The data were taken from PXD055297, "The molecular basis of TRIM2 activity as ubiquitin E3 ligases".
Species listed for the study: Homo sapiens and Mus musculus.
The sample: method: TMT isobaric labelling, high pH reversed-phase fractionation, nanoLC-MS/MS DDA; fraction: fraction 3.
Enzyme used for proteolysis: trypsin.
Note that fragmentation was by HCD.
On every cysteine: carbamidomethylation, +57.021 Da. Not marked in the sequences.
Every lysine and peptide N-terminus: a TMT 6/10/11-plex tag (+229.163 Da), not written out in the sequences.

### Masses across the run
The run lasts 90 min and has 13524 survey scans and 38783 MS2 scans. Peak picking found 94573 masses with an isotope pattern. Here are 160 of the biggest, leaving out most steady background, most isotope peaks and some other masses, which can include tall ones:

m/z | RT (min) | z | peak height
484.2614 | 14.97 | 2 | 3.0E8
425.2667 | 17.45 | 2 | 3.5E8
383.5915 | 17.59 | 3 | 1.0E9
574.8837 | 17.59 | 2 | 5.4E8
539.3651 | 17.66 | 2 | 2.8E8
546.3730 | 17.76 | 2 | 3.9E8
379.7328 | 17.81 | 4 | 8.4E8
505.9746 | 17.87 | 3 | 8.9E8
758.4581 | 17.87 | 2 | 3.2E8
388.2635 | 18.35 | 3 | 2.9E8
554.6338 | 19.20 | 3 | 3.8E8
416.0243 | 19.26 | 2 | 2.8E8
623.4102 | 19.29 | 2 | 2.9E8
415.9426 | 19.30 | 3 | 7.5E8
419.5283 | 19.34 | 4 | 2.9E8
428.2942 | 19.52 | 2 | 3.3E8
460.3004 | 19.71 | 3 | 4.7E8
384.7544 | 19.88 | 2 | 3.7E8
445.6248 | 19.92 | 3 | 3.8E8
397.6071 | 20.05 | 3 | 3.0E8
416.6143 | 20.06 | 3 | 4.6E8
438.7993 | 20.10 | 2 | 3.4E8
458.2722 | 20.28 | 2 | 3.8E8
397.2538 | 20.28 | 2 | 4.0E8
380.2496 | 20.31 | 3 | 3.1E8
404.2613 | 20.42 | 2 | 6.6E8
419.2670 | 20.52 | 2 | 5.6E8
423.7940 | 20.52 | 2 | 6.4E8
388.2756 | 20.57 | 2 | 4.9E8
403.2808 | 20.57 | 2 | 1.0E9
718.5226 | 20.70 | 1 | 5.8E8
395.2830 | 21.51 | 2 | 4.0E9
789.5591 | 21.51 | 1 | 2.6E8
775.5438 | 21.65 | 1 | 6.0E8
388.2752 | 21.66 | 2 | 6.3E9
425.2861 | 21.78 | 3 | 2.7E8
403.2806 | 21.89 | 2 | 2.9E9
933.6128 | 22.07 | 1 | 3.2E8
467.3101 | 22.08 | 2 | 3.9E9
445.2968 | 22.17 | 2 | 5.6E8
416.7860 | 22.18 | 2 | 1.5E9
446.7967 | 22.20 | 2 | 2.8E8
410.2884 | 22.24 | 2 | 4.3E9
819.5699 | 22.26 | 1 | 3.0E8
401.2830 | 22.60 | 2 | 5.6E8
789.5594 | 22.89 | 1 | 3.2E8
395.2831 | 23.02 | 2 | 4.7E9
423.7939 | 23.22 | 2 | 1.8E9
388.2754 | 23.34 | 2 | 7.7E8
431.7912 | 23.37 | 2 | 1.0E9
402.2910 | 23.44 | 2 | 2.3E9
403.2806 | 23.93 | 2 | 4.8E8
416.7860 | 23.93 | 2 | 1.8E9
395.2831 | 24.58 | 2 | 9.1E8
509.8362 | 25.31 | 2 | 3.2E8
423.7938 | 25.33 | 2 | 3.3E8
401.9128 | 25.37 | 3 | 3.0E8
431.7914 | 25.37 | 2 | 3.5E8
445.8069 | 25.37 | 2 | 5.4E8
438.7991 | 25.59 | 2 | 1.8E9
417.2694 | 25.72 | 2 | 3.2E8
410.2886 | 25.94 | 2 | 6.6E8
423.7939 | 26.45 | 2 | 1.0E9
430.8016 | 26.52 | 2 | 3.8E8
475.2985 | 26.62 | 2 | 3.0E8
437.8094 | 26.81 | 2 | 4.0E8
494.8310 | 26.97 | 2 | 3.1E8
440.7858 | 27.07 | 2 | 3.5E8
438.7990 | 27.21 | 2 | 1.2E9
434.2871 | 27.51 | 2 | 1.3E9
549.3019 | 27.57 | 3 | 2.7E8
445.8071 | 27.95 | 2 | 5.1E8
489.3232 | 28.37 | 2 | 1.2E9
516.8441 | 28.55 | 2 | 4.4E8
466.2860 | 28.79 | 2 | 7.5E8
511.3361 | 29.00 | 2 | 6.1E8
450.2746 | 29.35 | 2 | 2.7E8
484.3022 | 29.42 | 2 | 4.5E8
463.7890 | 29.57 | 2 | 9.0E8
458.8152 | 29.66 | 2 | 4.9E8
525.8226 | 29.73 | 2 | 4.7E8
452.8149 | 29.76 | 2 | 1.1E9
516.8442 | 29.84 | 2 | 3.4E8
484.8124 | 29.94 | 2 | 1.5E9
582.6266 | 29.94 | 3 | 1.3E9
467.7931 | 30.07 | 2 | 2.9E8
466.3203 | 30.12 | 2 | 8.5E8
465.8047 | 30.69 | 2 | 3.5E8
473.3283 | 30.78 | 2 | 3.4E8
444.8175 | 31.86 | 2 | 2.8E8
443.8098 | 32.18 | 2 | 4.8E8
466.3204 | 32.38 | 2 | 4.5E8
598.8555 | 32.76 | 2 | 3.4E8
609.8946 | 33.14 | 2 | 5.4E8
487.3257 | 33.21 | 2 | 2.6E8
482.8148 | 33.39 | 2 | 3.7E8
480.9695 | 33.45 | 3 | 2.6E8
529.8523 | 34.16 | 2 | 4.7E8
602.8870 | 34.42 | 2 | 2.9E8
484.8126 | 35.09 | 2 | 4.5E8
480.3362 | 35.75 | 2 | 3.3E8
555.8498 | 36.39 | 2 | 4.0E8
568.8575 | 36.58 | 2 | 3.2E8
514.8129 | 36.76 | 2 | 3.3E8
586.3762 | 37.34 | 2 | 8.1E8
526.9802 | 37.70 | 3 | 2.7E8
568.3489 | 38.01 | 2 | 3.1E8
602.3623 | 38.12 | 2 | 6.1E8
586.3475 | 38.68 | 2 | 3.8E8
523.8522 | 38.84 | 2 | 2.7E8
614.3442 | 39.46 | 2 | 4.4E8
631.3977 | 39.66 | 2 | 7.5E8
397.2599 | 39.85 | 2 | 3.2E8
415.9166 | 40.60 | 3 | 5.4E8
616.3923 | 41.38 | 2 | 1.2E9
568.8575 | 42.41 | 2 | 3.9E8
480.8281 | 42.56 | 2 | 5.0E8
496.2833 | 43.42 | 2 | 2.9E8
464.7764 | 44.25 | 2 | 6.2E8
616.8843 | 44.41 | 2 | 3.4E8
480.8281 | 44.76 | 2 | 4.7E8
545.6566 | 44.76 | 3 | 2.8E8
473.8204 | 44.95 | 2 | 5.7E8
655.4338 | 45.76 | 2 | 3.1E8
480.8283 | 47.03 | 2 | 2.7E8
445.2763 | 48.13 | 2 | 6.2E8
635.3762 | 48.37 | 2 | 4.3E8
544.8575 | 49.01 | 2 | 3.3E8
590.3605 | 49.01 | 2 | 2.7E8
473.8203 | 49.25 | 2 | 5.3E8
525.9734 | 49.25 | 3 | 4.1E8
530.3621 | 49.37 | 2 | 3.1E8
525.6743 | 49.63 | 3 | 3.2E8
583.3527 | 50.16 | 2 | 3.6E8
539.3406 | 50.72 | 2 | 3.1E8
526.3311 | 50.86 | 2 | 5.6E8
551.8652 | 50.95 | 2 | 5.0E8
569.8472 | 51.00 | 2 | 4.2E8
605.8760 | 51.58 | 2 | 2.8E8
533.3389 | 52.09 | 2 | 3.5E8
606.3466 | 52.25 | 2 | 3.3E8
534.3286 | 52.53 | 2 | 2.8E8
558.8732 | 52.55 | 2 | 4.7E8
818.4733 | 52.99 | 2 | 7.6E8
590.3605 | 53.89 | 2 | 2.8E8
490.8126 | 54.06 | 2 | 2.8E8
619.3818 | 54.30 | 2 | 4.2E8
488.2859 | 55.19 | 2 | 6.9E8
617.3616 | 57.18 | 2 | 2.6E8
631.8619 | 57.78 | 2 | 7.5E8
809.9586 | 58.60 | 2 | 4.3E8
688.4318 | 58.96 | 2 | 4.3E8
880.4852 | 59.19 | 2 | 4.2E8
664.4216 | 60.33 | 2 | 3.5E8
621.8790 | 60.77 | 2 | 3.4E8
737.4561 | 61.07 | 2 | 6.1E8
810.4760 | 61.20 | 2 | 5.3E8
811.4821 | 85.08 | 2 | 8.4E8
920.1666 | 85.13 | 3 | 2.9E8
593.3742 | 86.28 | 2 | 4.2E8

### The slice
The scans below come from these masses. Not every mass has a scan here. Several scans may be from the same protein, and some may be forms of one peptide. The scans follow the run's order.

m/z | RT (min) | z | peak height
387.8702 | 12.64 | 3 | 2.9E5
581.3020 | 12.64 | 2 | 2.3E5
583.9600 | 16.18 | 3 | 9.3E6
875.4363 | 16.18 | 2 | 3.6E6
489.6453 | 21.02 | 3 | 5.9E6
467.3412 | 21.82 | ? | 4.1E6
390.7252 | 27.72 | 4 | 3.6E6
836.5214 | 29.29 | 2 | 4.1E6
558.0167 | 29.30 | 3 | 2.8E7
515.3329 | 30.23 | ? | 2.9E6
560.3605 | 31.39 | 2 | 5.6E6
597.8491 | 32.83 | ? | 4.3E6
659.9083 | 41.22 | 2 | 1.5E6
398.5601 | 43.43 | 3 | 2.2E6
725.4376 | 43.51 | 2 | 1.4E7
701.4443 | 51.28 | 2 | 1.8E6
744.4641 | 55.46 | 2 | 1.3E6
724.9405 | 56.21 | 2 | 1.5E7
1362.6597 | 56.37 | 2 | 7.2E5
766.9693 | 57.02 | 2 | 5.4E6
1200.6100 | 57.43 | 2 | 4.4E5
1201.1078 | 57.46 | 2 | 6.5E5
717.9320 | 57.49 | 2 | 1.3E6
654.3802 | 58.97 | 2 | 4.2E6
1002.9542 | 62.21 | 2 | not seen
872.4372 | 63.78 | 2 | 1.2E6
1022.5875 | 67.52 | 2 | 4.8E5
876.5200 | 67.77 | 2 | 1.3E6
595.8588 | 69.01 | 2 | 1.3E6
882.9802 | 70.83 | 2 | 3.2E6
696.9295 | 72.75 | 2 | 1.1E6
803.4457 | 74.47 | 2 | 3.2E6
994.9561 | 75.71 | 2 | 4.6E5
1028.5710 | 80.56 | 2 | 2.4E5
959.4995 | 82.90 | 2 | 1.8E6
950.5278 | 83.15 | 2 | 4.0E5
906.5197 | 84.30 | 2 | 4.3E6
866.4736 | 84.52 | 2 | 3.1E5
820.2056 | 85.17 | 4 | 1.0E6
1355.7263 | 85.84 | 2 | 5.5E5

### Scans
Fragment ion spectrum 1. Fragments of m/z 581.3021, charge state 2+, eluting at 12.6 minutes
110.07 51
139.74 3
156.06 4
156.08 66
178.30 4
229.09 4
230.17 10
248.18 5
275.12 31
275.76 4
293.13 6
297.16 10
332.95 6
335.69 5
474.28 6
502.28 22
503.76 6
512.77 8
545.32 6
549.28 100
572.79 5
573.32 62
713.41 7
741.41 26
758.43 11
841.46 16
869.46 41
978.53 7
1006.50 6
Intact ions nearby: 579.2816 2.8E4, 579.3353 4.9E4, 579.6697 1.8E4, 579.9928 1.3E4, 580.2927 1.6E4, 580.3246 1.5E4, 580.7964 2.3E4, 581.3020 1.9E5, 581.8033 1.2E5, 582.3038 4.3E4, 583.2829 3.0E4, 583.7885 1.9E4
Best candidate: NSAAPAQHH (0.99)
Peak annotations: 156.08 y1; 573.32 b4; 110.07 imm H; 869.46 b7; 275.12 y2-H2O; 741.41 b6; 502.28 b3; 841.46 a7; 230.17 tag ion; 297.16 int(PAQ); 713.41 a6; 503.76 b8^2; 293.13 y2; 474.28 a3; 545.32 a4; 572.79 parent-NH3^2

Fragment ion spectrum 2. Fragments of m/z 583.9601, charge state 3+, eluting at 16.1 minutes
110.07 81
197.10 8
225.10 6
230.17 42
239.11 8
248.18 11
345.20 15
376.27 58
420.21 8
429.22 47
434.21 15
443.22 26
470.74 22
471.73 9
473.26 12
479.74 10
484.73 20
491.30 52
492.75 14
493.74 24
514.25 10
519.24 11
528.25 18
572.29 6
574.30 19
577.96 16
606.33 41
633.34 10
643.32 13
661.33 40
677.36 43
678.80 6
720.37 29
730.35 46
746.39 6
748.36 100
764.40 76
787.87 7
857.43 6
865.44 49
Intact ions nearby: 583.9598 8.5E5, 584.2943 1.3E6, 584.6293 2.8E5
Best candidate: DQTSSHTSADDK (0.99)
Peak annotations: 748.36 b5; 110.07 imm H; 764.40 y5; 376.27 y1; 491.30 y2; 865.44 y6; 730.35 b5-H2O; 677.36 y4; 230.17 tag ion; 606.33 y3; 661.33 b4; 720.37 a5; 443.22 b6^2; 493.74 b7^2; 484.73 b7-H2O^2; 574.30 b3; 528.25 b8-H2O^2; 577.96 parent-H2O^3; 434.21 b6-H2O^2; 345.20 b1; 492.75 y7-H2O^2; 643.32 b4-H2O; 473.26 b2; 633.34 a4; 239.11 int(HT); 197.10 int(SH-CO); 225.10 int(SH); 746.39 y5-H2O; 678.80 b11-H2O^2

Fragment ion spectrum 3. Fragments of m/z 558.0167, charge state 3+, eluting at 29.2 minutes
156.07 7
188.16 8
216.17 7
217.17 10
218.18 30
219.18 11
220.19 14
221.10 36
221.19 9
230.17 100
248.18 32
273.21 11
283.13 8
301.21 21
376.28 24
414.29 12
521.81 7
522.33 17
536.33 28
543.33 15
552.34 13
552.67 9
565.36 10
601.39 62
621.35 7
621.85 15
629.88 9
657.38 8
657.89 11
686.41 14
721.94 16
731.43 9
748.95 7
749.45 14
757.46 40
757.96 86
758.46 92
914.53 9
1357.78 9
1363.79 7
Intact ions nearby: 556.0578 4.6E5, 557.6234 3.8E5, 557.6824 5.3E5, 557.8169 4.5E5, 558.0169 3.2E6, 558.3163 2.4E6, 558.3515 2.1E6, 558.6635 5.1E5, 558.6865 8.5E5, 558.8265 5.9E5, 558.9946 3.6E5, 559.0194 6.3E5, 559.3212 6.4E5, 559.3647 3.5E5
Best candidate: ALENGKPQK (0.99)
Peak annotations: 230.17 tag ion; 601.39 y3; 536.33 b6^2; 376.28 y1; 301.21 b1; 543.33 b3; 552.34 parent-NH3^3; 414.29 b2; 273.21 a1; 565.36 y6^2; 629.88 y7^2; 657.38 b4

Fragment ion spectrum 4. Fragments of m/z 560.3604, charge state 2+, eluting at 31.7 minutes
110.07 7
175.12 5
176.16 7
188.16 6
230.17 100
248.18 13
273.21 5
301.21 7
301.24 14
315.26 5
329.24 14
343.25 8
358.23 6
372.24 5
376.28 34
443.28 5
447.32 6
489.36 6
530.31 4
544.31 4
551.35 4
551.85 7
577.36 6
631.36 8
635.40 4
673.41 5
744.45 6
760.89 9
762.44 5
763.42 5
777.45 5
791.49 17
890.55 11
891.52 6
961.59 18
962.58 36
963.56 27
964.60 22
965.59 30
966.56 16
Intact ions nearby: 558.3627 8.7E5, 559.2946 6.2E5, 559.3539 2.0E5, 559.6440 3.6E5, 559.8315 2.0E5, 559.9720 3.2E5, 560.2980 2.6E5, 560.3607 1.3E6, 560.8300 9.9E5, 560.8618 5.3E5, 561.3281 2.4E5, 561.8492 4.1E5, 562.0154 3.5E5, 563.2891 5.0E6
Best candidate: AALTSAK (0.98)
Peak annotations: 230.17 tag ion; 376.28 y1; 551.85 parent-NH3^2; 301.21 b1; 447.32 y2; 744.45 b6; 273.21 a1; 372.24 b2; 673.41 b5; 635.40 y4; 551.35 parent-H2O^2

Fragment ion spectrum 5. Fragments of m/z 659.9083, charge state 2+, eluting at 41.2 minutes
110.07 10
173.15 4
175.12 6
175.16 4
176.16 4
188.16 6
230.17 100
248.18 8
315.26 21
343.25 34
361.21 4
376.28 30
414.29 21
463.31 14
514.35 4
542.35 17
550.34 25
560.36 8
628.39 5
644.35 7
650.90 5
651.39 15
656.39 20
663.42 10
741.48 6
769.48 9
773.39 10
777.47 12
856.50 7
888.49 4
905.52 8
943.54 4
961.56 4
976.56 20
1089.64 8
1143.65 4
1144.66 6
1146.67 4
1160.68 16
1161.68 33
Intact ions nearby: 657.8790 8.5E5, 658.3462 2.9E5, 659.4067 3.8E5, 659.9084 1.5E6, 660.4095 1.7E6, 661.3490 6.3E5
Best candidate: LAQNLSSK (0.99)
Peak annotations: 230.17 tag ion; 343.25 b1; 376.28 y1; 550.34 y3; 414.29 b2; 315.26 a1; 976.56 y7; 656.39 b4; 542.35 b3; 651.39 parent-NH3^2; 463.31 y2; 777.47 y5; 663.42 y4; 769.48 b5; 905.52 y6; 856.50 b6; 741.48 a5; 650.90 parent-H2O^2; 628.39 a4; 943.54 b7; 514.35 a3; 888.49 y6-NH3

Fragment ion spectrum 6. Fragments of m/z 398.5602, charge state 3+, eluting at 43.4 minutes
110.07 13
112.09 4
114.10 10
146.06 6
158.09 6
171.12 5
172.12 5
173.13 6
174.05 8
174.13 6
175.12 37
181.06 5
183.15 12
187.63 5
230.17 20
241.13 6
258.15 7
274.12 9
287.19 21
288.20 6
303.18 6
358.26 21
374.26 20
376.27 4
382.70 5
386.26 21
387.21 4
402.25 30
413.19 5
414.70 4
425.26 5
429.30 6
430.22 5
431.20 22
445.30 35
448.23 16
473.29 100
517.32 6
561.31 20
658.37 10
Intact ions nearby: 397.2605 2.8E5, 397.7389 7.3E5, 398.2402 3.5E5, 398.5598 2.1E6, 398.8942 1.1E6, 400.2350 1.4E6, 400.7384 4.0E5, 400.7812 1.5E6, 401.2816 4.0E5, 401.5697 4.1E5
Best candidate: no peptide assigned

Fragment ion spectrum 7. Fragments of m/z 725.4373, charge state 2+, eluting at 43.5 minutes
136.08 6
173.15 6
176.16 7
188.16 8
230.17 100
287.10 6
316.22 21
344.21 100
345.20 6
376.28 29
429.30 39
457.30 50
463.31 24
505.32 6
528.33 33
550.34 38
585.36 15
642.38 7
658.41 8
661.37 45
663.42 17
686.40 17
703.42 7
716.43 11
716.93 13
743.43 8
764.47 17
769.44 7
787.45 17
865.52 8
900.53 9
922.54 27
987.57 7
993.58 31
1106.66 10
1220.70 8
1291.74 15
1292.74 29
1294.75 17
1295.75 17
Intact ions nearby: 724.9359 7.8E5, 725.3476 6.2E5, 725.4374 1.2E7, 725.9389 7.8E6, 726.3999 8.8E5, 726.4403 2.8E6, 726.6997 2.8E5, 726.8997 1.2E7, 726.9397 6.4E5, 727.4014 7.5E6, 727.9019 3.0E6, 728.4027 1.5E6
Best candidate: NIAGTTLSSK (0.99)
Peak annotations: 230.17 tag ion; 344.21 b1; 457.30 b2; 429.30 a2; 550.34 y3; 528.33 b3; 993.58 y8; 376.28 y1; 922.54 y7; 463.31 y2; 316.22 a1; 686.40 b5; 764.47 y5; 663.42 y4; 787.45 b6; 585.36 b4; 716.93 parent-NH3^2; 716.43 parent-H2O^2; 1106.66 y9; 900.53 b7; 865.52 y6; 658.41 a5; 769.44 b6-H2O; 987.57 b8

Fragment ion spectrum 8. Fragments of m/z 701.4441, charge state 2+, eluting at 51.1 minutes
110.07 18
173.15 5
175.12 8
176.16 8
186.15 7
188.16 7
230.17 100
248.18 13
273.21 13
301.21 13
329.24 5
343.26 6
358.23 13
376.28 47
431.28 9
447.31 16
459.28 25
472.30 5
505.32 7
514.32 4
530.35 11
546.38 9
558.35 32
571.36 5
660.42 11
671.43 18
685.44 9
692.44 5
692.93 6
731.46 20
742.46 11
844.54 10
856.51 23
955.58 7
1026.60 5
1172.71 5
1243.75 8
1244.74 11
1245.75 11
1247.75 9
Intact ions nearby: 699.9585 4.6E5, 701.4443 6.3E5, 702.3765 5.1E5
Best candidate: AGTVIANVAK (0.99)
Peak annotations: 230.17 tag ion; 376.28 y1; 558.35 b4; 459.28 b3; 856.51 b7; 731.46 y5; 671.43 b5; 447.31 y2; 358.23 b2; 273.21 a1; 301.21 b1; 530.35 a4; 742.46 b6; 660.42 y4; 844.54 y6; 431.28 a3; 546.38 y3; 955.58 b8; 692.93 parent-NH3^2; 692.44 parent-H2O^2; 514.32 y8-NH3^2

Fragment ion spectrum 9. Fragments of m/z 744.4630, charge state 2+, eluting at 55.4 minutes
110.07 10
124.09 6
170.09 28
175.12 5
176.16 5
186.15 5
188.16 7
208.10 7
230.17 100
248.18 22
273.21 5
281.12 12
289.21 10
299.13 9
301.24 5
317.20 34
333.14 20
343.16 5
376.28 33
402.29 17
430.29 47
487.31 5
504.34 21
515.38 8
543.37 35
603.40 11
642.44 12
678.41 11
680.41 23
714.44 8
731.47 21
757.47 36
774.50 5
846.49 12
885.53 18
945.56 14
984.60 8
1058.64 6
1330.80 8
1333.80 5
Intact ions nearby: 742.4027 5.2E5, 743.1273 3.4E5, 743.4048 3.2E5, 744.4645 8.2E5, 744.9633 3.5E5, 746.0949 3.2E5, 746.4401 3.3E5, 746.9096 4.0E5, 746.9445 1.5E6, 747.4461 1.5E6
Best candidate: SLIVDQVQK (0.99)
Peak annotations: 230.17 tag ion; 430.29 b2; 757.47 b5; 543.37 b3; 317.20 b1; 376.28 y1; 504.34 y2; 731.47 y4; 885.53 b6; 402.29 a2; 945.56 y6; 846.49 y5; 642.44 b4; 603.40 y3; 289.21 a1; 714.44 y4-NH3; 515.38 a3; 984.60 b7; 1058.64 y7; 487.31 y2-NH3; 343.16 int(VDQ)

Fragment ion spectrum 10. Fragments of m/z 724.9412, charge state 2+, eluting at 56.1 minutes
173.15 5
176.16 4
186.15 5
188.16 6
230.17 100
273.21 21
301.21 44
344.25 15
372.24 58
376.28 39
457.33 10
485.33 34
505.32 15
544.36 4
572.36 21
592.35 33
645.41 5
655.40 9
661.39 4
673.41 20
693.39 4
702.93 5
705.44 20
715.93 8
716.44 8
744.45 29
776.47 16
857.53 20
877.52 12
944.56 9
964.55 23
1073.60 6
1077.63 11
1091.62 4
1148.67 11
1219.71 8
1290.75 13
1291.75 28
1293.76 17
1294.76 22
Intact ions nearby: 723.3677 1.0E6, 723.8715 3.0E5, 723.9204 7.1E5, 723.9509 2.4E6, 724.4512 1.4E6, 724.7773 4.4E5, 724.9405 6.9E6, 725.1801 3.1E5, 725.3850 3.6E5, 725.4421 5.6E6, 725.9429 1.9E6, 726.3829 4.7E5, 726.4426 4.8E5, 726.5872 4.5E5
Best candidate: AALSTALSEK (0.99)
Peak annotations: 230.17 tag ion; 372.24 b2; 301.21 b1; 376.28 y1; 485.33 b3; 592.35 y3; 744.45 b6; 964.55 y7; 572.36 b4; 273.21 a1; 673.41 b5; 857.53 b7; 705.44 y4; 776.47 y5; 505.32 y2; 344.25 a2; 877.52 y6; 1077.63 y8; 1148.67 y9; 457.33 a3; 944.56 b8; 655.40 b5-H2O; 715.93 parent-H2O^2; 1073.60 b9; 645.41 a5; 544.36 a4

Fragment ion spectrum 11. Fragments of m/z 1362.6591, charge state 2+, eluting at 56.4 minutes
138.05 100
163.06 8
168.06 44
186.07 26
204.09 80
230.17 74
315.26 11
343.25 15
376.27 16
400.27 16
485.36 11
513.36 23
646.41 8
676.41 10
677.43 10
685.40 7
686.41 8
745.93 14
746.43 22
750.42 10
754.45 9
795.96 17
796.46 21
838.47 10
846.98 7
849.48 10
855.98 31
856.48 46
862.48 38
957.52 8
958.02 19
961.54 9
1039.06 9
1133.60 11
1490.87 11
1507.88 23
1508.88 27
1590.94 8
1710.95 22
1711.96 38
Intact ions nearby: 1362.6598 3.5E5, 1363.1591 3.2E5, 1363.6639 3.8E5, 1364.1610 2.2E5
Best candidate: LGIYADVGN(+1216.42)K (0.90)
Peak annotations: 138.05 oxonium HexNAc fragment; 204.09 oxonium HexNAc; 230.17 tag ion; 856.48 Y1^2 M+1; 168.06 oxonium HexNAc-2H2O; 1711.96 Y1 M+1; 862.48 b6; 855.98 Y1^2; 1508.88 Y0 M+1; 186.07 oxonium HexNAc-H2O; 513.36 b3; 1507.88 Y0; 1710.95 Y1; 400.27 b2; 376.27 y1; 343.25 b1; 485.36 a3; 315.26 a1; 676.41 b4; 961.54 b7; 754.45 Y0^2; 646.41 y4; 957.52 Y2^2

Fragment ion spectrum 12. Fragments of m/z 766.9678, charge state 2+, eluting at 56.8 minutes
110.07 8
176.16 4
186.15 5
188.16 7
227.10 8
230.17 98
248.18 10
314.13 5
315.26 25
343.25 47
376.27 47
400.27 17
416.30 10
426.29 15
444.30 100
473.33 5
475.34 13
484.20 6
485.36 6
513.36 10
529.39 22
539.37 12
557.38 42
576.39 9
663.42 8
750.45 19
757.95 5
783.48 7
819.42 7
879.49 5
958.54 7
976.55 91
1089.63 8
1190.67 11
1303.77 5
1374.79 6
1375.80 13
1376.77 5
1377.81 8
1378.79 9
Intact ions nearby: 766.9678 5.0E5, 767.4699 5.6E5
Best candidate: LTIPESSTVK (0.99)
Peak annotations: 444.30 b2; 230.17 tag ion; 976.55 y7; 376.27 y1; 343.25 b1; 557.38 b3; 315.26 a1; 529.39 a3; 750.45 y5; 426.29 b2-H2O; 475.34 y2; 539.37 b3-H2O; 1190.67 y9; 416.30 a2; 576.39 y3; 663.42 y4; 1089.63 y8; 227.10 int(PE); 958.54 y7-H2O; 783.48 b5; 314.13 int(PES); 879.49 y6

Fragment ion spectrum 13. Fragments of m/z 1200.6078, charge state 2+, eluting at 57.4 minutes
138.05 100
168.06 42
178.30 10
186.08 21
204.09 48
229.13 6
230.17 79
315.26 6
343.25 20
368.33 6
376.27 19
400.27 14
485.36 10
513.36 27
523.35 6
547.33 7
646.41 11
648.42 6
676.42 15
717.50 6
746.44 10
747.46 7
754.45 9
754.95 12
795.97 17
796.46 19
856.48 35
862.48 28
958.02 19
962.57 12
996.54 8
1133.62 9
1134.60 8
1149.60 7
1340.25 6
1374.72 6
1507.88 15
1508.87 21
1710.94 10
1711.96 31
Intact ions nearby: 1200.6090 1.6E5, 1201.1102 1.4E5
Best candidate: LGIYADVGN(+892.32)K (0.90)
Peak annotations: 138.05 oxonium HexNAc fragment; 230.17 tag ion; 204.09 oxonium HexNAc; 168.06 oxonium HexNAc-2H2O; 862.48 b6; 513.36 b3; 1508.87 Y0 M+1; 186.08 oxonium HexNAc-H2O; 343.25 b1; 376.27 y1; 1507.88 Y0; 676.42 b4; 400.27 b2; 754.95 Y0^2 M+1; 646.41 y4; 1710.94 Y1; 485.36 a3; 754.45 Y0^2; 547.33 y3; 747.46 b5; 648.42 a4; 315.26 a1

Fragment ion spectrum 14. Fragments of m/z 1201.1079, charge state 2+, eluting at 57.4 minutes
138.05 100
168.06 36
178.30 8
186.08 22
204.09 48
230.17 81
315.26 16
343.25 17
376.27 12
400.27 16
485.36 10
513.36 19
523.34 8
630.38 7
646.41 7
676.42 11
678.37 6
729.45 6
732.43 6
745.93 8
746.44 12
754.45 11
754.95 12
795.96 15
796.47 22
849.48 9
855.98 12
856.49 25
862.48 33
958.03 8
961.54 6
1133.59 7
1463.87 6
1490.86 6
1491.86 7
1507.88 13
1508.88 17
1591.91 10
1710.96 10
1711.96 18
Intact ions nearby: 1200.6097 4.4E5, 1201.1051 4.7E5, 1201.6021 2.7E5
Best candidate: LGIYADVGN(+892.32)K as its M+1 isotope (0.90)
Peak annotations: 138.05 oxonium HexNAc fragment; 230.17 tag ion; 204.09 oxonium HexNAc; 168.06 oxonium HexNAc-2H2O; 862.48 b6; 856.49 Y1^2 M+1; 186.08 oxonium HexNAc-H2O; 513.36 b3; 1711.96 Y1 M+1; 1508.88 Y0 M+1; 343.25 b1; 400.27 b2; 315.26 a1; 1507.88 Y0; 376.27 y1; 754.95 Y0^2 M+1; 855.98 Y1^2; 676.42 b4; 754.45 Y0^2; 1710.96 Y1; 485.36 a3; 646.41 y4; 961.54 b7; 729.45 b5-H2O

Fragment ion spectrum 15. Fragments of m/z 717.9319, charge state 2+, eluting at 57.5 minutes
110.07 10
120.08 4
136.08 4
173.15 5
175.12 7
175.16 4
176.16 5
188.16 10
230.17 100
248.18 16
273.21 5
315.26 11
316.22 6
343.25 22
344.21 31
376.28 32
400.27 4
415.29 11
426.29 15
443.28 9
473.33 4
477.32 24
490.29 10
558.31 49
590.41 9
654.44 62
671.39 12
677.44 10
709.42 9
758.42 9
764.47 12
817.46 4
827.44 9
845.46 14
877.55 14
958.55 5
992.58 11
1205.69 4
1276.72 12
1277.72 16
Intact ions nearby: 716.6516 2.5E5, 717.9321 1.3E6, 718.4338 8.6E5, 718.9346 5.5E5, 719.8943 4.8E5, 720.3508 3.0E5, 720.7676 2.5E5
Best candidate: NVDLSSITK (0.99)
Peak annotations: 230.17 tag ion; 558.31 b3; 376.28 y1; 344.21 b1; 477.32 y2; 877.55 y6; 845.46 b6; 764.47 y5; 671.39 b4; 415.29 a2; 992.58 y7; 677.44 y4; 758.42 b5; 590.41 y3; 827.44 b6-H2O; 709.42 parent-NH3^2; 443.28 b2; 316.22 a1; 817.46 a6

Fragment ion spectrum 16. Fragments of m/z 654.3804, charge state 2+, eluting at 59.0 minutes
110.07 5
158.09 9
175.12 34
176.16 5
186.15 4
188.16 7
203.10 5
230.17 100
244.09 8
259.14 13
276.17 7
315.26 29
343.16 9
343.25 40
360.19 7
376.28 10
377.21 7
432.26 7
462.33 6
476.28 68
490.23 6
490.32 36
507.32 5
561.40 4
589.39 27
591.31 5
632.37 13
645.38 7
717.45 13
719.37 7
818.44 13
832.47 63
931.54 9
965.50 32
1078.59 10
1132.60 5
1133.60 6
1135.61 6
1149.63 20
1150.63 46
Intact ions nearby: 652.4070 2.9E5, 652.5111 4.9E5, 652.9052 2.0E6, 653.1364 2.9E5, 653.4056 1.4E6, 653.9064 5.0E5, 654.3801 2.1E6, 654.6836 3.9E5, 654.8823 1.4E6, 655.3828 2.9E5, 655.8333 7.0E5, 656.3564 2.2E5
Best candidate: LFVQDVTTR (0.99)
Peak annotations: 230.17 tag ion; 476.28 y4; 832.47 b5; 343.25 b1; 490.32 b2; 175.12 y1; 965.50 y8; 315.26 a1; 589.39 b3; 259.14 y2-NH3; 818.44 y7; 717.45 b4; 931.54 b6; 343.16 int(VQD); 158.09 y1-NH3; 244.09 int(QD); 719.37 y6; 360.19 y6^2; 377.21 y3; 645.38 parent-H2O^2; 276.17 y2; 462.33 a2; 490.23 int(FVQD); 591.31 y5; 203.10 int(TT); 561.40 a3

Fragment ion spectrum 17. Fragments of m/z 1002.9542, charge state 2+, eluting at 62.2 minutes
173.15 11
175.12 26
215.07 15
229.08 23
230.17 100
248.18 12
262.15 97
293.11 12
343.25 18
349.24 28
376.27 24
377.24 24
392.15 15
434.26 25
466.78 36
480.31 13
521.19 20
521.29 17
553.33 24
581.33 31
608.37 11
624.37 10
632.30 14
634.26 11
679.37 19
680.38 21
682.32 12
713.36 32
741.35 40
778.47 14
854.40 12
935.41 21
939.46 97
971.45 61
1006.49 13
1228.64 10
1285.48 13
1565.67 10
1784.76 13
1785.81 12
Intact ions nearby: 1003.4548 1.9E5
Best candidate: FGSWM(+15.99)TDTMAPSADSR (0.99)
Peak annotations: 230.17 tag ion; 262.15 y2; 349.24 a1; 175.12 y1; 434.26 b2; 377.24 b1; 935.41 y9; 521.29 b3; 632.30 y6; 854.40 b5

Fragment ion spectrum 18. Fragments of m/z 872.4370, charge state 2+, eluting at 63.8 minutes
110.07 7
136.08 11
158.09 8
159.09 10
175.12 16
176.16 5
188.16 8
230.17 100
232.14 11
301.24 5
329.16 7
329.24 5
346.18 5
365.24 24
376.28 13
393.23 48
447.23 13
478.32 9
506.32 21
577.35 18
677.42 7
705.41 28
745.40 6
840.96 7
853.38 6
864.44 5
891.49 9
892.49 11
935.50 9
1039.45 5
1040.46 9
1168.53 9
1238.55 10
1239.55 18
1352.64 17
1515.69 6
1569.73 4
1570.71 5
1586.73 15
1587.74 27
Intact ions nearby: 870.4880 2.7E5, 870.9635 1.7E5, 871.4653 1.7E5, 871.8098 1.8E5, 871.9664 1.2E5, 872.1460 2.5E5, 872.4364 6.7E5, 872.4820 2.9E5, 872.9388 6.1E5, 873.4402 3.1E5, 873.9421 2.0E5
Best candidate: YLAQWYNETNGR (0.99)
Peak annotations: 230.17 tag ion; 393.23 b1; 705.41 b4; 365.24 a1; 506.32 b2; 577.35 b3; 175.12 y1; 447.23 y4; 136.08 imm Y; 232.14 y2; 1238.55 y10; 159.09 imm W; 891.49 b5; 478.32 a2; 158.09 y1-NH3; 677.42 a4; 329.16 y3-NH3; 853.38 y7; 346.18 y3; 1039.45 y8

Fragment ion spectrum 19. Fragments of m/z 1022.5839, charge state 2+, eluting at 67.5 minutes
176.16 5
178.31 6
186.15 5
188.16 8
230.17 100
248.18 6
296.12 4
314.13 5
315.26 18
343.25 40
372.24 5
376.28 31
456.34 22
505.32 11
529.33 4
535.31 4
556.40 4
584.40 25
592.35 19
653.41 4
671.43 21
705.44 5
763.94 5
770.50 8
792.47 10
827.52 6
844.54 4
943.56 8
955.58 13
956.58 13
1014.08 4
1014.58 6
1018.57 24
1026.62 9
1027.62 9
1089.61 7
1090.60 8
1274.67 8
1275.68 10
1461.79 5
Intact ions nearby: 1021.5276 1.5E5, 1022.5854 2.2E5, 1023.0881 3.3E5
Best candidate: LLQSVGQAPESISEK (0.99)
Peak annotations: 230.17 tag ion; 343.25 b1; 376.28 y1; 584.40 b3; 1018.57 y7; 456.34 b2; 671.43 b4; 592.35 y3; 315.26 a1; 956.58 b7 M+1; 955.58 b7; 505.32 y2; 792.47 y5; 1027.62 b8 M+1; 1026.62 b8; 770.50 b5; 1274.67 y10; 1089.61 y8; 827.52 b6; 1014.58 parent-NH3^2 M+1; 314.13 int(PES); 705.44 y4; 296.12 int(PES-H2O); 556.40 a3; 653.41 b4-H2O; 1014.08 parent-NH3^2

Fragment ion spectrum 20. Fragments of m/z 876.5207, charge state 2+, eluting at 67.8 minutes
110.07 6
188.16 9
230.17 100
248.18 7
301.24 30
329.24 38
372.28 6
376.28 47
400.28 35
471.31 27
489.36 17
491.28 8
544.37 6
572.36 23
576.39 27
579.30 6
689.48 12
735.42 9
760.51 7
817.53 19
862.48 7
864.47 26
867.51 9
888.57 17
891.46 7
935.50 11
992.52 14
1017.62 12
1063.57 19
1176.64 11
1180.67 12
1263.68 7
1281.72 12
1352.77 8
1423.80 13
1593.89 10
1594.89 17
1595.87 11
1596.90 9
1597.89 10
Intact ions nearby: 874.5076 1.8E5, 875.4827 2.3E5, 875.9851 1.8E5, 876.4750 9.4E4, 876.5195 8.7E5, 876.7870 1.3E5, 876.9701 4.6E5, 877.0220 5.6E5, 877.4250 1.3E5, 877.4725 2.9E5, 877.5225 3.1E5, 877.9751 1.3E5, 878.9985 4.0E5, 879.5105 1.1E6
Best candidate: VAATYEAGALSLK (0.99)
Peak annotations: 230.17 tag ion; 376.28 y1; 329.24 b1; 400.28 b2; 301.24 a1; 471.31 b3; 576.39 y3; 864.47 b6; 572.36 b4; 1063.57 b9; 817.53 y6; 489.36 y2; 888.57 y7; 992.52 b8; 1423.80 y12; 1017.62 y8; 1180.67 y9; 1281.72 y10; 689.48 y4; 1176.64 b10; 935.50 b7; 735.42 b5; 867.51 parent-H2O^2; 1352.77 y11; 1263.68 b11; 760.51 y5; 372.28 a2; 544.37 a4

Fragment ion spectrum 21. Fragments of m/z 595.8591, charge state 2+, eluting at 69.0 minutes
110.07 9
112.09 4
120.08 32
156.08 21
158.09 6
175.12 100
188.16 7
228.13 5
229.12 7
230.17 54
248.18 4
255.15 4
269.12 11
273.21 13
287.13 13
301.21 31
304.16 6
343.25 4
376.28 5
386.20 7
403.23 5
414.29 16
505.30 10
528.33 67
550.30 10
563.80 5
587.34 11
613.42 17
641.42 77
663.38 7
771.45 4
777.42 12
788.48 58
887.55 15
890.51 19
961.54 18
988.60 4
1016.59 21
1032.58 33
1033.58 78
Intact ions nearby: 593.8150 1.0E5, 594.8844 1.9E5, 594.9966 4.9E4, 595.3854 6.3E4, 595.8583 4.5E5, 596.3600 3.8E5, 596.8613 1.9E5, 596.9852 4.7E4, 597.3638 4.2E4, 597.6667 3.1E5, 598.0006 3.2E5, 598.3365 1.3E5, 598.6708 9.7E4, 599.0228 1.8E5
Best candidate: ALNIFVER (0.99)
Peak annotations: 175.12 y1; 641.42 b4; 528.33 b3; 788.48 b5; 230.17 tag ion; 120.08 imm F; 301.21 b1; 890.51 y7; 613.42 a4; 414.29 b2; 887.55 b6; 287.13 y2-NH3; 273.21 a1; 777.42 y6; 587.34 parent-NH3^2; 550.30 y4; 229.12 int(VE); 386.20 y3-NH3; 663.38 y5; 304.16 y2; 158.09 y1-NH3; 403.23 y3; 228.13 int(LN); 112.09 imm R-NH3

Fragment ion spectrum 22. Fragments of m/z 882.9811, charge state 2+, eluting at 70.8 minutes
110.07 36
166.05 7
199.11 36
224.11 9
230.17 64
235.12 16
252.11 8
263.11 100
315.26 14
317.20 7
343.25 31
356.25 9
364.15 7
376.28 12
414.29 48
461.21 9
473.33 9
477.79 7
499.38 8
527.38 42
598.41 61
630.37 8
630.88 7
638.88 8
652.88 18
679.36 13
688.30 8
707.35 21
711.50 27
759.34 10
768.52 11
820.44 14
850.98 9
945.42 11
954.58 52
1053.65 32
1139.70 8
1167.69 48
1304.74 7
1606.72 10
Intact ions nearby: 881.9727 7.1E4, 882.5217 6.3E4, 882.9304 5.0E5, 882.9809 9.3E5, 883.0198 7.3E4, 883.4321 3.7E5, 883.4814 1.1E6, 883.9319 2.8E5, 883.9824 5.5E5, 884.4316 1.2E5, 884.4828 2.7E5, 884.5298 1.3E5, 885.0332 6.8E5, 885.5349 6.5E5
Best candidate: LAIALGDAVNHPTPM(+15.99) (0.90); else LAIALGDAVNHPTP(+15.99)M (0.05)
Peak annotations, taking the likeliest candidate: 263.11 y2; 230.17 tag ion; 598.41 b4; 954.58 b8; 414.29 b2; 1167.69 b10; 527.38 b3; 199.11 y2-CH4SO; 110.07 imm H; 1053.65 b9; 343.25 b1; 711.50 b5; 652.88 b11^2; 235.12 int(HP); 315.26 a1; 768.52 b6; 850.98 parent-CH4SO^2; 224.11 int(NH-CO); 461.21 y4; 499.38 a3; 252.11 int(NH); 1139.70 a10; 166.05 y1; 364.15 y3; 1304.74 b11

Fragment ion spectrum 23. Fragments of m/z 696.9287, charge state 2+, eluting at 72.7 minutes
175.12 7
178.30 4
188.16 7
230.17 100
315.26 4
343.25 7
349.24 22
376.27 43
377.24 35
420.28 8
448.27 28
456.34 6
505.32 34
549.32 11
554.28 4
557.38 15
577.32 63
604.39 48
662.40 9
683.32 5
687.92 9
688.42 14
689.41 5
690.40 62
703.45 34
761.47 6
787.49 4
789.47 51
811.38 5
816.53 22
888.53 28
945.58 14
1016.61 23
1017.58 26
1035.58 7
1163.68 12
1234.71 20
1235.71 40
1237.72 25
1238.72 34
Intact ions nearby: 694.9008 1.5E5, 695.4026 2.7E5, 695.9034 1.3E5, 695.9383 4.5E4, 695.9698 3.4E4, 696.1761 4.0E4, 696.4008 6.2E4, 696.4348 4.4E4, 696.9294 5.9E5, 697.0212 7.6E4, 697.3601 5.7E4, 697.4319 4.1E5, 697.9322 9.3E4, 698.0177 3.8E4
Best candidate: FAELVVEK (0.99)
Peak annotations: 230.17 tag ion; 577.32 b3; 690.40 b4; 789.47 b5; 604.39 y3; 376.27 y1; 377.24 b1; 505.32 y2; 703.45 y4; 448.27 b2; 888.53 b6; 1017.58 b7; 1016.61 y7; 349.24 a1; 816.53 y5; 688.42 parent-NH3^2; 945.58 y6; 549.32 a3; 687.92 parent-H2O^2; 662.40 a4; 420.28 a2; 761.47 a5

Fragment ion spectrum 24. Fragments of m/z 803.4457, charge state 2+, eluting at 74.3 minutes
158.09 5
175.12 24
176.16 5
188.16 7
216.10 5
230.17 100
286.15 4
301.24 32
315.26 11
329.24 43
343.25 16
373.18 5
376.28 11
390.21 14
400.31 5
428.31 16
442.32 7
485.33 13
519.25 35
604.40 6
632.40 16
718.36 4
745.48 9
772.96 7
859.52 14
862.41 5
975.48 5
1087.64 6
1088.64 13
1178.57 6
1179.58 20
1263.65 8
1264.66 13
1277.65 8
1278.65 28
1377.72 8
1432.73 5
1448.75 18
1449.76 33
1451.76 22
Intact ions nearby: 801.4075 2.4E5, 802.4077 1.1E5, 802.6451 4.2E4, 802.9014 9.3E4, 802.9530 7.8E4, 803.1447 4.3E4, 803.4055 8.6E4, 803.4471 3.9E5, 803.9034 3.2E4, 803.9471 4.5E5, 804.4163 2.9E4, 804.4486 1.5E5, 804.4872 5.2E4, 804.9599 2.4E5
Best candidate: VVGFLNIDESQR (0.99)
Peak annotations: 230.17 tag ion; 329.24 b1; 519.25 y4; 301.24 a1; 175.12 y1; 632.40 b4; 428.31 b2; 859.52 b6; 390.21 y3; 485.33 b3; 745.48 b5; 1277.65 y11; 1178.57 y10; 604.40 a4; 1087.64 b8; 373.18 y3-NH3; 216.10 int(SQ); 158.09 y1-NH3; 400.31 a2; 286.15 y2-NH3

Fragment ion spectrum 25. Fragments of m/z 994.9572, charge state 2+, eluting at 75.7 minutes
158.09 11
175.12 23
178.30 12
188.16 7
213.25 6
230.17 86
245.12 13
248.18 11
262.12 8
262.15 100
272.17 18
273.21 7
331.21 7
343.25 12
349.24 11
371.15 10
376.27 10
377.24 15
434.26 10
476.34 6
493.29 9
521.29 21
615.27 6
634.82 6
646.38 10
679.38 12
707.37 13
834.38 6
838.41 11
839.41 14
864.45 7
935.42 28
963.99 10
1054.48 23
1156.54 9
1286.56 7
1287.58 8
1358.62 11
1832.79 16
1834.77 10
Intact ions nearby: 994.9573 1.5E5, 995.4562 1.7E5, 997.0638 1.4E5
Relative to scan 17, this peptide measures about 15.99 Da lighter. Recurring here: scan 17's b1, b2, b3, y1, y2 and y9. Shifted by that mass: scan 17's b5 to 838.41.
Best candidate: FGSWMTDTMAPSADSR (0.99)
Peak annotations: 262.15 y2; 230.17 tag ion; 935.42 y9; 1054.48 b7; 175.12 y1; 521.29 b3; 377.24 b1; 245.12 y2-NH3; 707.37 b4; 349.24 a1; 838.41 b5; 158.09 y1-NH3; 434.26 b2; 371.15 int(PSAD); 493.29 a3; 1286.56 b9; 615.27 y6-NH3; 834.38 y8

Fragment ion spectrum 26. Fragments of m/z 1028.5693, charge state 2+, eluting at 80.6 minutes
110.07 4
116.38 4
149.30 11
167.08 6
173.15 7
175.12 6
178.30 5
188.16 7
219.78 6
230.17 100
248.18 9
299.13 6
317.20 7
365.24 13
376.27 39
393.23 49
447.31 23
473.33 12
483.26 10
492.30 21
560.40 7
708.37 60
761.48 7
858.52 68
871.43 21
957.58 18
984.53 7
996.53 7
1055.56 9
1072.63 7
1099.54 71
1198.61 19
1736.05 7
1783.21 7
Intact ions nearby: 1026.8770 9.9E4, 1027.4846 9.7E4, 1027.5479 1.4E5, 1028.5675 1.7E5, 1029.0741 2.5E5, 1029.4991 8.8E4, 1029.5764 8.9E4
Best candidate: YVTDYLDVPSNIAK (0.99)
Peak annotations: 230.17 tag ion; 1099.54 b7; 858.52 y6; 708.37 b4; 393.23 b1; 376.27 y1; 447.31 y2; 871.43 b5; 492.30 b2; 1198.61 b8; 957.58 y7; 365.24 a1; 984.53 b6; 1072.63 y8; 761.48 y5; 560.40 y3; 299.13 int(PSN)

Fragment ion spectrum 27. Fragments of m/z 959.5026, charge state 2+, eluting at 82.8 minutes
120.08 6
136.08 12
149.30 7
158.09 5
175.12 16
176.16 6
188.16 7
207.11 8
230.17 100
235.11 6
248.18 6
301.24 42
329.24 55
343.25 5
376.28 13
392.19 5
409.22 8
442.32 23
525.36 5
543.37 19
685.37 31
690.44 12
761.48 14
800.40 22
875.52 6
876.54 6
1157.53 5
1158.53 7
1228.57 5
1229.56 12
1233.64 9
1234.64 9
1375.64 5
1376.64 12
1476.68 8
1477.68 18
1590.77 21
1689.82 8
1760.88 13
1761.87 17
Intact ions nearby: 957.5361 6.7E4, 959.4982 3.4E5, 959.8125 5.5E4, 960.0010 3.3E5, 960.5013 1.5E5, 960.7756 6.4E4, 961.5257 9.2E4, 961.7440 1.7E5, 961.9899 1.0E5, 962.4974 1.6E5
Best candidate: VITFANQDDYISFR (0.99)
Peak annotations: 230.17 tag ion; 329.24 b1; 301.24 a1; 685.37 y5; 442.32 b2; 800.40 y6; 543.37 b3; 175.12 y1; 761.48 b5; 690.44 b4; 136.08 imm Y; 1234.64 b9 M+1; 1233.64 b9; 409.22 y3; 207.11 int(SF-CO); 1476.68 y12; 1158.53 y9 M+1; 235.11 int(SF); 875.52 b6; 120.08 imm F; 392.19 y3-NH3; 1375.64 y11; 1157.53 y9; 1228.57 y10; 525.36 b3-H2O; 158.09 y1-NH3

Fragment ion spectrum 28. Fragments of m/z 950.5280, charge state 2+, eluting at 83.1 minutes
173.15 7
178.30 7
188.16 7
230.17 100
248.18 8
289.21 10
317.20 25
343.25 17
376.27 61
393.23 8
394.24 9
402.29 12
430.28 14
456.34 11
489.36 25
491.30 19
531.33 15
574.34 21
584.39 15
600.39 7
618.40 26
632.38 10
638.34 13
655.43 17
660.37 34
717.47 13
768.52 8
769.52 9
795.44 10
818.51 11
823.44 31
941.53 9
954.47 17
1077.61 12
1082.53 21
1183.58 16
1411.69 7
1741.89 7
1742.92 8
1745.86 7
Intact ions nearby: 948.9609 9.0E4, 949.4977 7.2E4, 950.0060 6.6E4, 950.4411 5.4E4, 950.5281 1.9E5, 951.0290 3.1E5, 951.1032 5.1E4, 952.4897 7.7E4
Best candidate: SLTEYMQTVELK (0.99)
Peak annotations: 230.17 tag ion; 376.27 y1; 660.37 b4; 823.44 b5; 618.40 y3; 317.20 b1; 489.36 y2; 1082.53 b7; 954.47 b6; 1183.58 b8; 531.33 b3; 430.28 b2; 717.47 y4; 1077.61 y7; 402.29 a2; 289.21 a1; 632.38 a4; 795.44 a5; 941.53 parent-H2O^2; 600.39 y3-H2O; 1411.69 b10

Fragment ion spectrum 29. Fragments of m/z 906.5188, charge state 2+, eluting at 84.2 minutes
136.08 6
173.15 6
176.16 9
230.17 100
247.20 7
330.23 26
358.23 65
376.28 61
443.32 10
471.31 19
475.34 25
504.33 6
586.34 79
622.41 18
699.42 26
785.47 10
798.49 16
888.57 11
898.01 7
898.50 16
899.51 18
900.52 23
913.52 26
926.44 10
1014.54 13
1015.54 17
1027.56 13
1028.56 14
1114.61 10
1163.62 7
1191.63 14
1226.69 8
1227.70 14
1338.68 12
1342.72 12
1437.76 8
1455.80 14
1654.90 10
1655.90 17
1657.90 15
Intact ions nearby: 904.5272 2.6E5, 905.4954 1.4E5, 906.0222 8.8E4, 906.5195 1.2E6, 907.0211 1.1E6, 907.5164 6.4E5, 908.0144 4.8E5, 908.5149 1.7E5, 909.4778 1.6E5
Best candidate: QIDLVDNYFVK (0.99)
Peak annotations: 230.17 tag ion; 586.34 b3; 358.23 b1; 376.28 y1; 699.42 b4; 913.52 b6; 330.23 a1; 475.34 y2; 471.31 b2; 622.41 y3; 899.51 y5; 1015.54 y6 M+1; 798.49 b5; 1028.56 b7 M+1; 1014.54 y6; 1027.56 b7; 785.47 y4; 443.32 a2; 1226.69 y8; 898.01 parent-NH3^2; 136.08 imm Y

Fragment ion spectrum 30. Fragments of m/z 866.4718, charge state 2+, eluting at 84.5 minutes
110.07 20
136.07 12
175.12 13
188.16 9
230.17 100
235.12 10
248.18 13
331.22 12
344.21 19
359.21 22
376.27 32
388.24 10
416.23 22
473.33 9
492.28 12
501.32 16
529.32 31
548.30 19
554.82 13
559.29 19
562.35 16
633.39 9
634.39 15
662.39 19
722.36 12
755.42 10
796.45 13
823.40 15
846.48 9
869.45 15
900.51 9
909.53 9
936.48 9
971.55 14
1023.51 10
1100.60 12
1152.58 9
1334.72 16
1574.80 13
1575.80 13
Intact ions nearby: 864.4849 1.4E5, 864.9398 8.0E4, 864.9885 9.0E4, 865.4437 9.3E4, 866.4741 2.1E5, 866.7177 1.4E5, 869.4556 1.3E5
Best candidate: EAEYTLSFWK (0.99)
Peak annotations: 230.17 tag ion; 376.27 y1; 359.21 b1; 559.29 b3; 562.35 y2; 823.40 b5; 796.45 y4; 331.22 a1; 136.07 imm Y; 722.36 b4; 1023.51 b7; 909.53 y5; 936.48 b6

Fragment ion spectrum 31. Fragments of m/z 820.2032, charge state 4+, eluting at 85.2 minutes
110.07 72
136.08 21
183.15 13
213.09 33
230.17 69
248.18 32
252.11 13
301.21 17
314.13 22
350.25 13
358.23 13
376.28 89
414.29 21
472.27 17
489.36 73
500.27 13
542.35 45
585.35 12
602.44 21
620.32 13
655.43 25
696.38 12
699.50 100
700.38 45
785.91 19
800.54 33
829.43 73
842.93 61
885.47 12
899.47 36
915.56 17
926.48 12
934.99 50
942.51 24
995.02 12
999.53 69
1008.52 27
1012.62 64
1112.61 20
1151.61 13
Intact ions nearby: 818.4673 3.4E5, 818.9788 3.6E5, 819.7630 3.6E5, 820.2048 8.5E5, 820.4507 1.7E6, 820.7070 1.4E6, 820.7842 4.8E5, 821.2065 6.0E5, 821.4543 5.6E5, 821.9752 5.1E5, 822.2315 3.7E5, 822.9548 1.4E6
Best candidate: QNLDELGIGTYHNIAFIHPDTPIIK (0.99)
Peak annotations: 699.50 y4; 376.28 y1; 489.36 y2; 829.43 b5; 110.07 imm H; 230.17 tag ion; 999.53 b7; 1012.62 y7; 842.93 b13^2; 934.99 b15^2; 700.38 b4; 899.47 b14^2; 800.54 y5; 213.09 int(PD); 1008.52 b16^2; 942.51 b6; 314.13 int(PDT); 136.08 imm Y; 602.44 y3; 1112.61 b8; 785.91 b12^2; 472.27 b2; 915.56 y6; 350.25 y4^2; 252.11 int(HN); 358.23 b1; 585.35 b3; 926.48 b15-NH3^2

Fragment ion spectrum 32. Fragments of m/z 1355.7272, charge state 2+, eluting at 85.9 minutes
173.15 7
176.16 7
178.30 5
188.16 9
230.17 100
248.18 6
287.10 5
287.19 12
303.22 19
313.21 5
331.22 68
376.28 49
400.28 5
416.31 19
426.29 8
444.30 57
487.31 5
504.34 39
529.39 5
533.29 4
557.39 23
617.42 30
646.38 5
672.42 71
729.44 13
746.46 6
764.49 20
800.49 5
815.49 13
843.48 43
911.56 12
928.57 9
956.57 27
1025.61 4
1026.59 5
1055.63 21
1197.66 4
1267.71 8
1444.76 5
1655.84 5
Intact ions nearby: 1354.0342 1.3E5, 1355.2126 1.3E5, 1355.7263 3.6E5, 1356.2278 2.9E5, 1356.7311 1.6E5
Best candidate: TIIDGNLVSGEDAGNNFFLQK (0.99)
Peak annotations: 230.17 tag ion; 672.42 b4; 331.22 b1; 444.30 b2; 376.28 y1; 843.48 b6; 504.34 y2; 617.42 y3; 956.57 b7; 557.39 b3; 1055.63 b8; 764.49 y4; 303.22 a1; 416.31 a2; 815.49 a6; 729.44 b5; 911.56 y5; 928.57 a7; 426.29 b2-H2O; 1267.71 y9; 287.10 int(DGN); 529.39 a3; 1655.84 y13; 487.31 y2-NH3; 1025.61 y6

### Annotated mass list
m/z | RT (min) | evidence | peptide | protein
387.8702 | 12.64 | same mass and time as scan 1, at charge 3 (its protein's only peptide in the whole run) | NSAAPAQHH | Znf652 (rests on one peptide)
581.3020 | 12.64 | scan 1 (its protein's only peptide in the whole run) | NSAAPAQHH | Znf652 (rests on one peptide)
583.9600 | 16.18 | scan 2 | DQTSSHTSADDK | Glyr1
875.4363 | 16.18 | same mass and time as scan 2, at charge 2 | DQTSSHTSADDK | Glyr1
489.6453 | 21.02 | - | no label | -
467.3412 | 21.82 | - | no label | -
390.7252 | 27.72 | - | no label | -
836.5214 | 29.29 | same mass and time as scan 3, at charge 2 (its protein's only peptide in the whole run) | ALENGKPQK | Elovl4 (rests on one peptide)
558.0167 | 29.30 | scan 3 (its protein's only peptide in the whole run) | ALENGKPQK | Elovl4 (rests on one peptide)
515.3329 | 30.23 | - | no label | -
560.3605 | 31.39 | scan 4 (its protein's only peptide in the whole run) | AALTSAK | Stra6 (rests on one peptide)
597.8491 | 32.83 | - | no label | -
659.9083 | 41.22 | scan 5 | LAQNLSSK | Blm
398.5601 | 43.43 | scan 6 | no label | -
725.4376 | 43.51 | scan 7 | NIAGTTLSSK | Cct2
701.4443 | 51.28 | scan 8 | AGTVIANVAK | Pcdh19
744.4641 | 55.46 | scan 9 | SLIVDQVQK | Blm
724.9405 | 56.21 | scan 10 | AALSTALSEK | Lmna
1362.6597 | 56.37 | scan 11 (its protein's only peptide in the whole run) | LGIYADVGN(+1216.42)K | Gla (rests on one peptide)
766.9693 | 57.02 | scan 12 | LTIPESSTVK | Glyr1
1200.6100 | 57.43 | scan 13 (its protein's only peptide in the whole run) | LGIYADVGN(+892.32)K | Gla (rests on one peptide)
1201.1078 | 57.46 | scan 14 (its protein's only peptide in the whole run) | LGIYADVGN(+892.32)K as its M+1 isotope | Gla (rests on one peptide)
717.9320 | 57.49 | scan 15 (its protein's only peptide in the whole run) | NVDLSSITK | Rfx4 (rests on one peptide)
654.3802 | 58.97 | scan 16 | LFVQDVTTR | Kif5a
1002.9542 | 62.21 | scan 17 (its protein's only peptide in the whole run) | FGSWM(+15.99)TDTMAPSADSR | Olfm2 (rests on one peptide)
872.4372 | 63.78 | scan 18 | YLAQWYNETNGR | Nae1
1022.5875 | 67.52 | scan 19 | LLQSVGQAPESISEK | Nae1
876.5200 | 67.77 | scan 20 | VAATYEAGALSLK | Als2
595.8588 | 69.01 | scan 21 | ALNIFVER | Prkag2
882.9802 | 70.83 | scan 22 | LAIALGDAVNHPTPM(+15.99) (site uncertain) | Glyr1
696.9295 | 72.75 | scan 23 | FAELVVEK | Pcdh19
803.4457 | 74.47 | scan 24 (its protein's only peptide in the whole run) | VVGFLNIDESQR | Arhgap1 (rests on one peptide)
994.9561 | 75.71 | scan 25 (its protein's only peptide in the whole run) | FGSWMTDTMAPSADSR | Olfm2 (rests on one peptide)
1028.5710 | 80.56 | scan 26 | YVTDYLDVPSNIAK | Insr
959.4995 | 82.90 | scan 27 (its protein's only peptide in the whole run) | VITFANQDDYISFR | Imp4 (rests on one peptide)
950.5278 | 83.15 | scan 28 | SLTEYMQTVELK | Kif5a
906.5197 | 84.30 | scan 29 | QIDLVDNYFVK | Trim33
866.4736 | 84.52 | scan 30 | EAEYTLSFWK | Als2
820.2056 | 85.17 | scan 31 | QNLDELGIGTYHNIAFIHPDTPIIK | Prkag2
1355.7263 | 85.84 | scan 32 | TIIDGNLVSGEDAGNNFFLQK | Nae1

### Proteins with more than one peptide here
- Scans 2, 12 and 22: 3 peptides of Cytokine-like nuclear factor N-PAC (Glyr1, Q922P9). These scans cover residues 97-108, 180-189 and 502-516 of its 546 residues.
- Scans 5 and 9: 2 peptides of RecQ-like DNA helicase BLM (Blm, O88700). These scans cover residues 638-645 and 726-734 of its 1416 residues.
- Scans 8 and 23: 2 peptides of Protocadherin-19 (Pcdh19, Q80TF3). These scans cover residues 35-44 and 187-194 of its 1145 residues.
- Scans 16 and 28: 2 peptides of Kinesin heavy chain isoform 5A (Kif5a, P33175). These scans cover residues 642-653 and 800-808 of its 1027 residues.
- Scans 18, 19 and 32: 3 peptides of NEDD8-activating enzyme E1 regulatory subunit (Nae1, Q8VBW6). These scans cover residues 58-78, 221-232 and 364-378 of its 534 residues.
- Scans 20 and 30: 2 peptides of Alsin (Als2, Q920R0). These scans cover residues 401-413 and 882-891 of its 1651 residues.
- Scans 21 and 31: 2 peptides of 5'-AMP-activated protein kinase subunit gamma-2 (Prkag2, Q91WG5). These scans cover residues 420-452 of its 566 residues.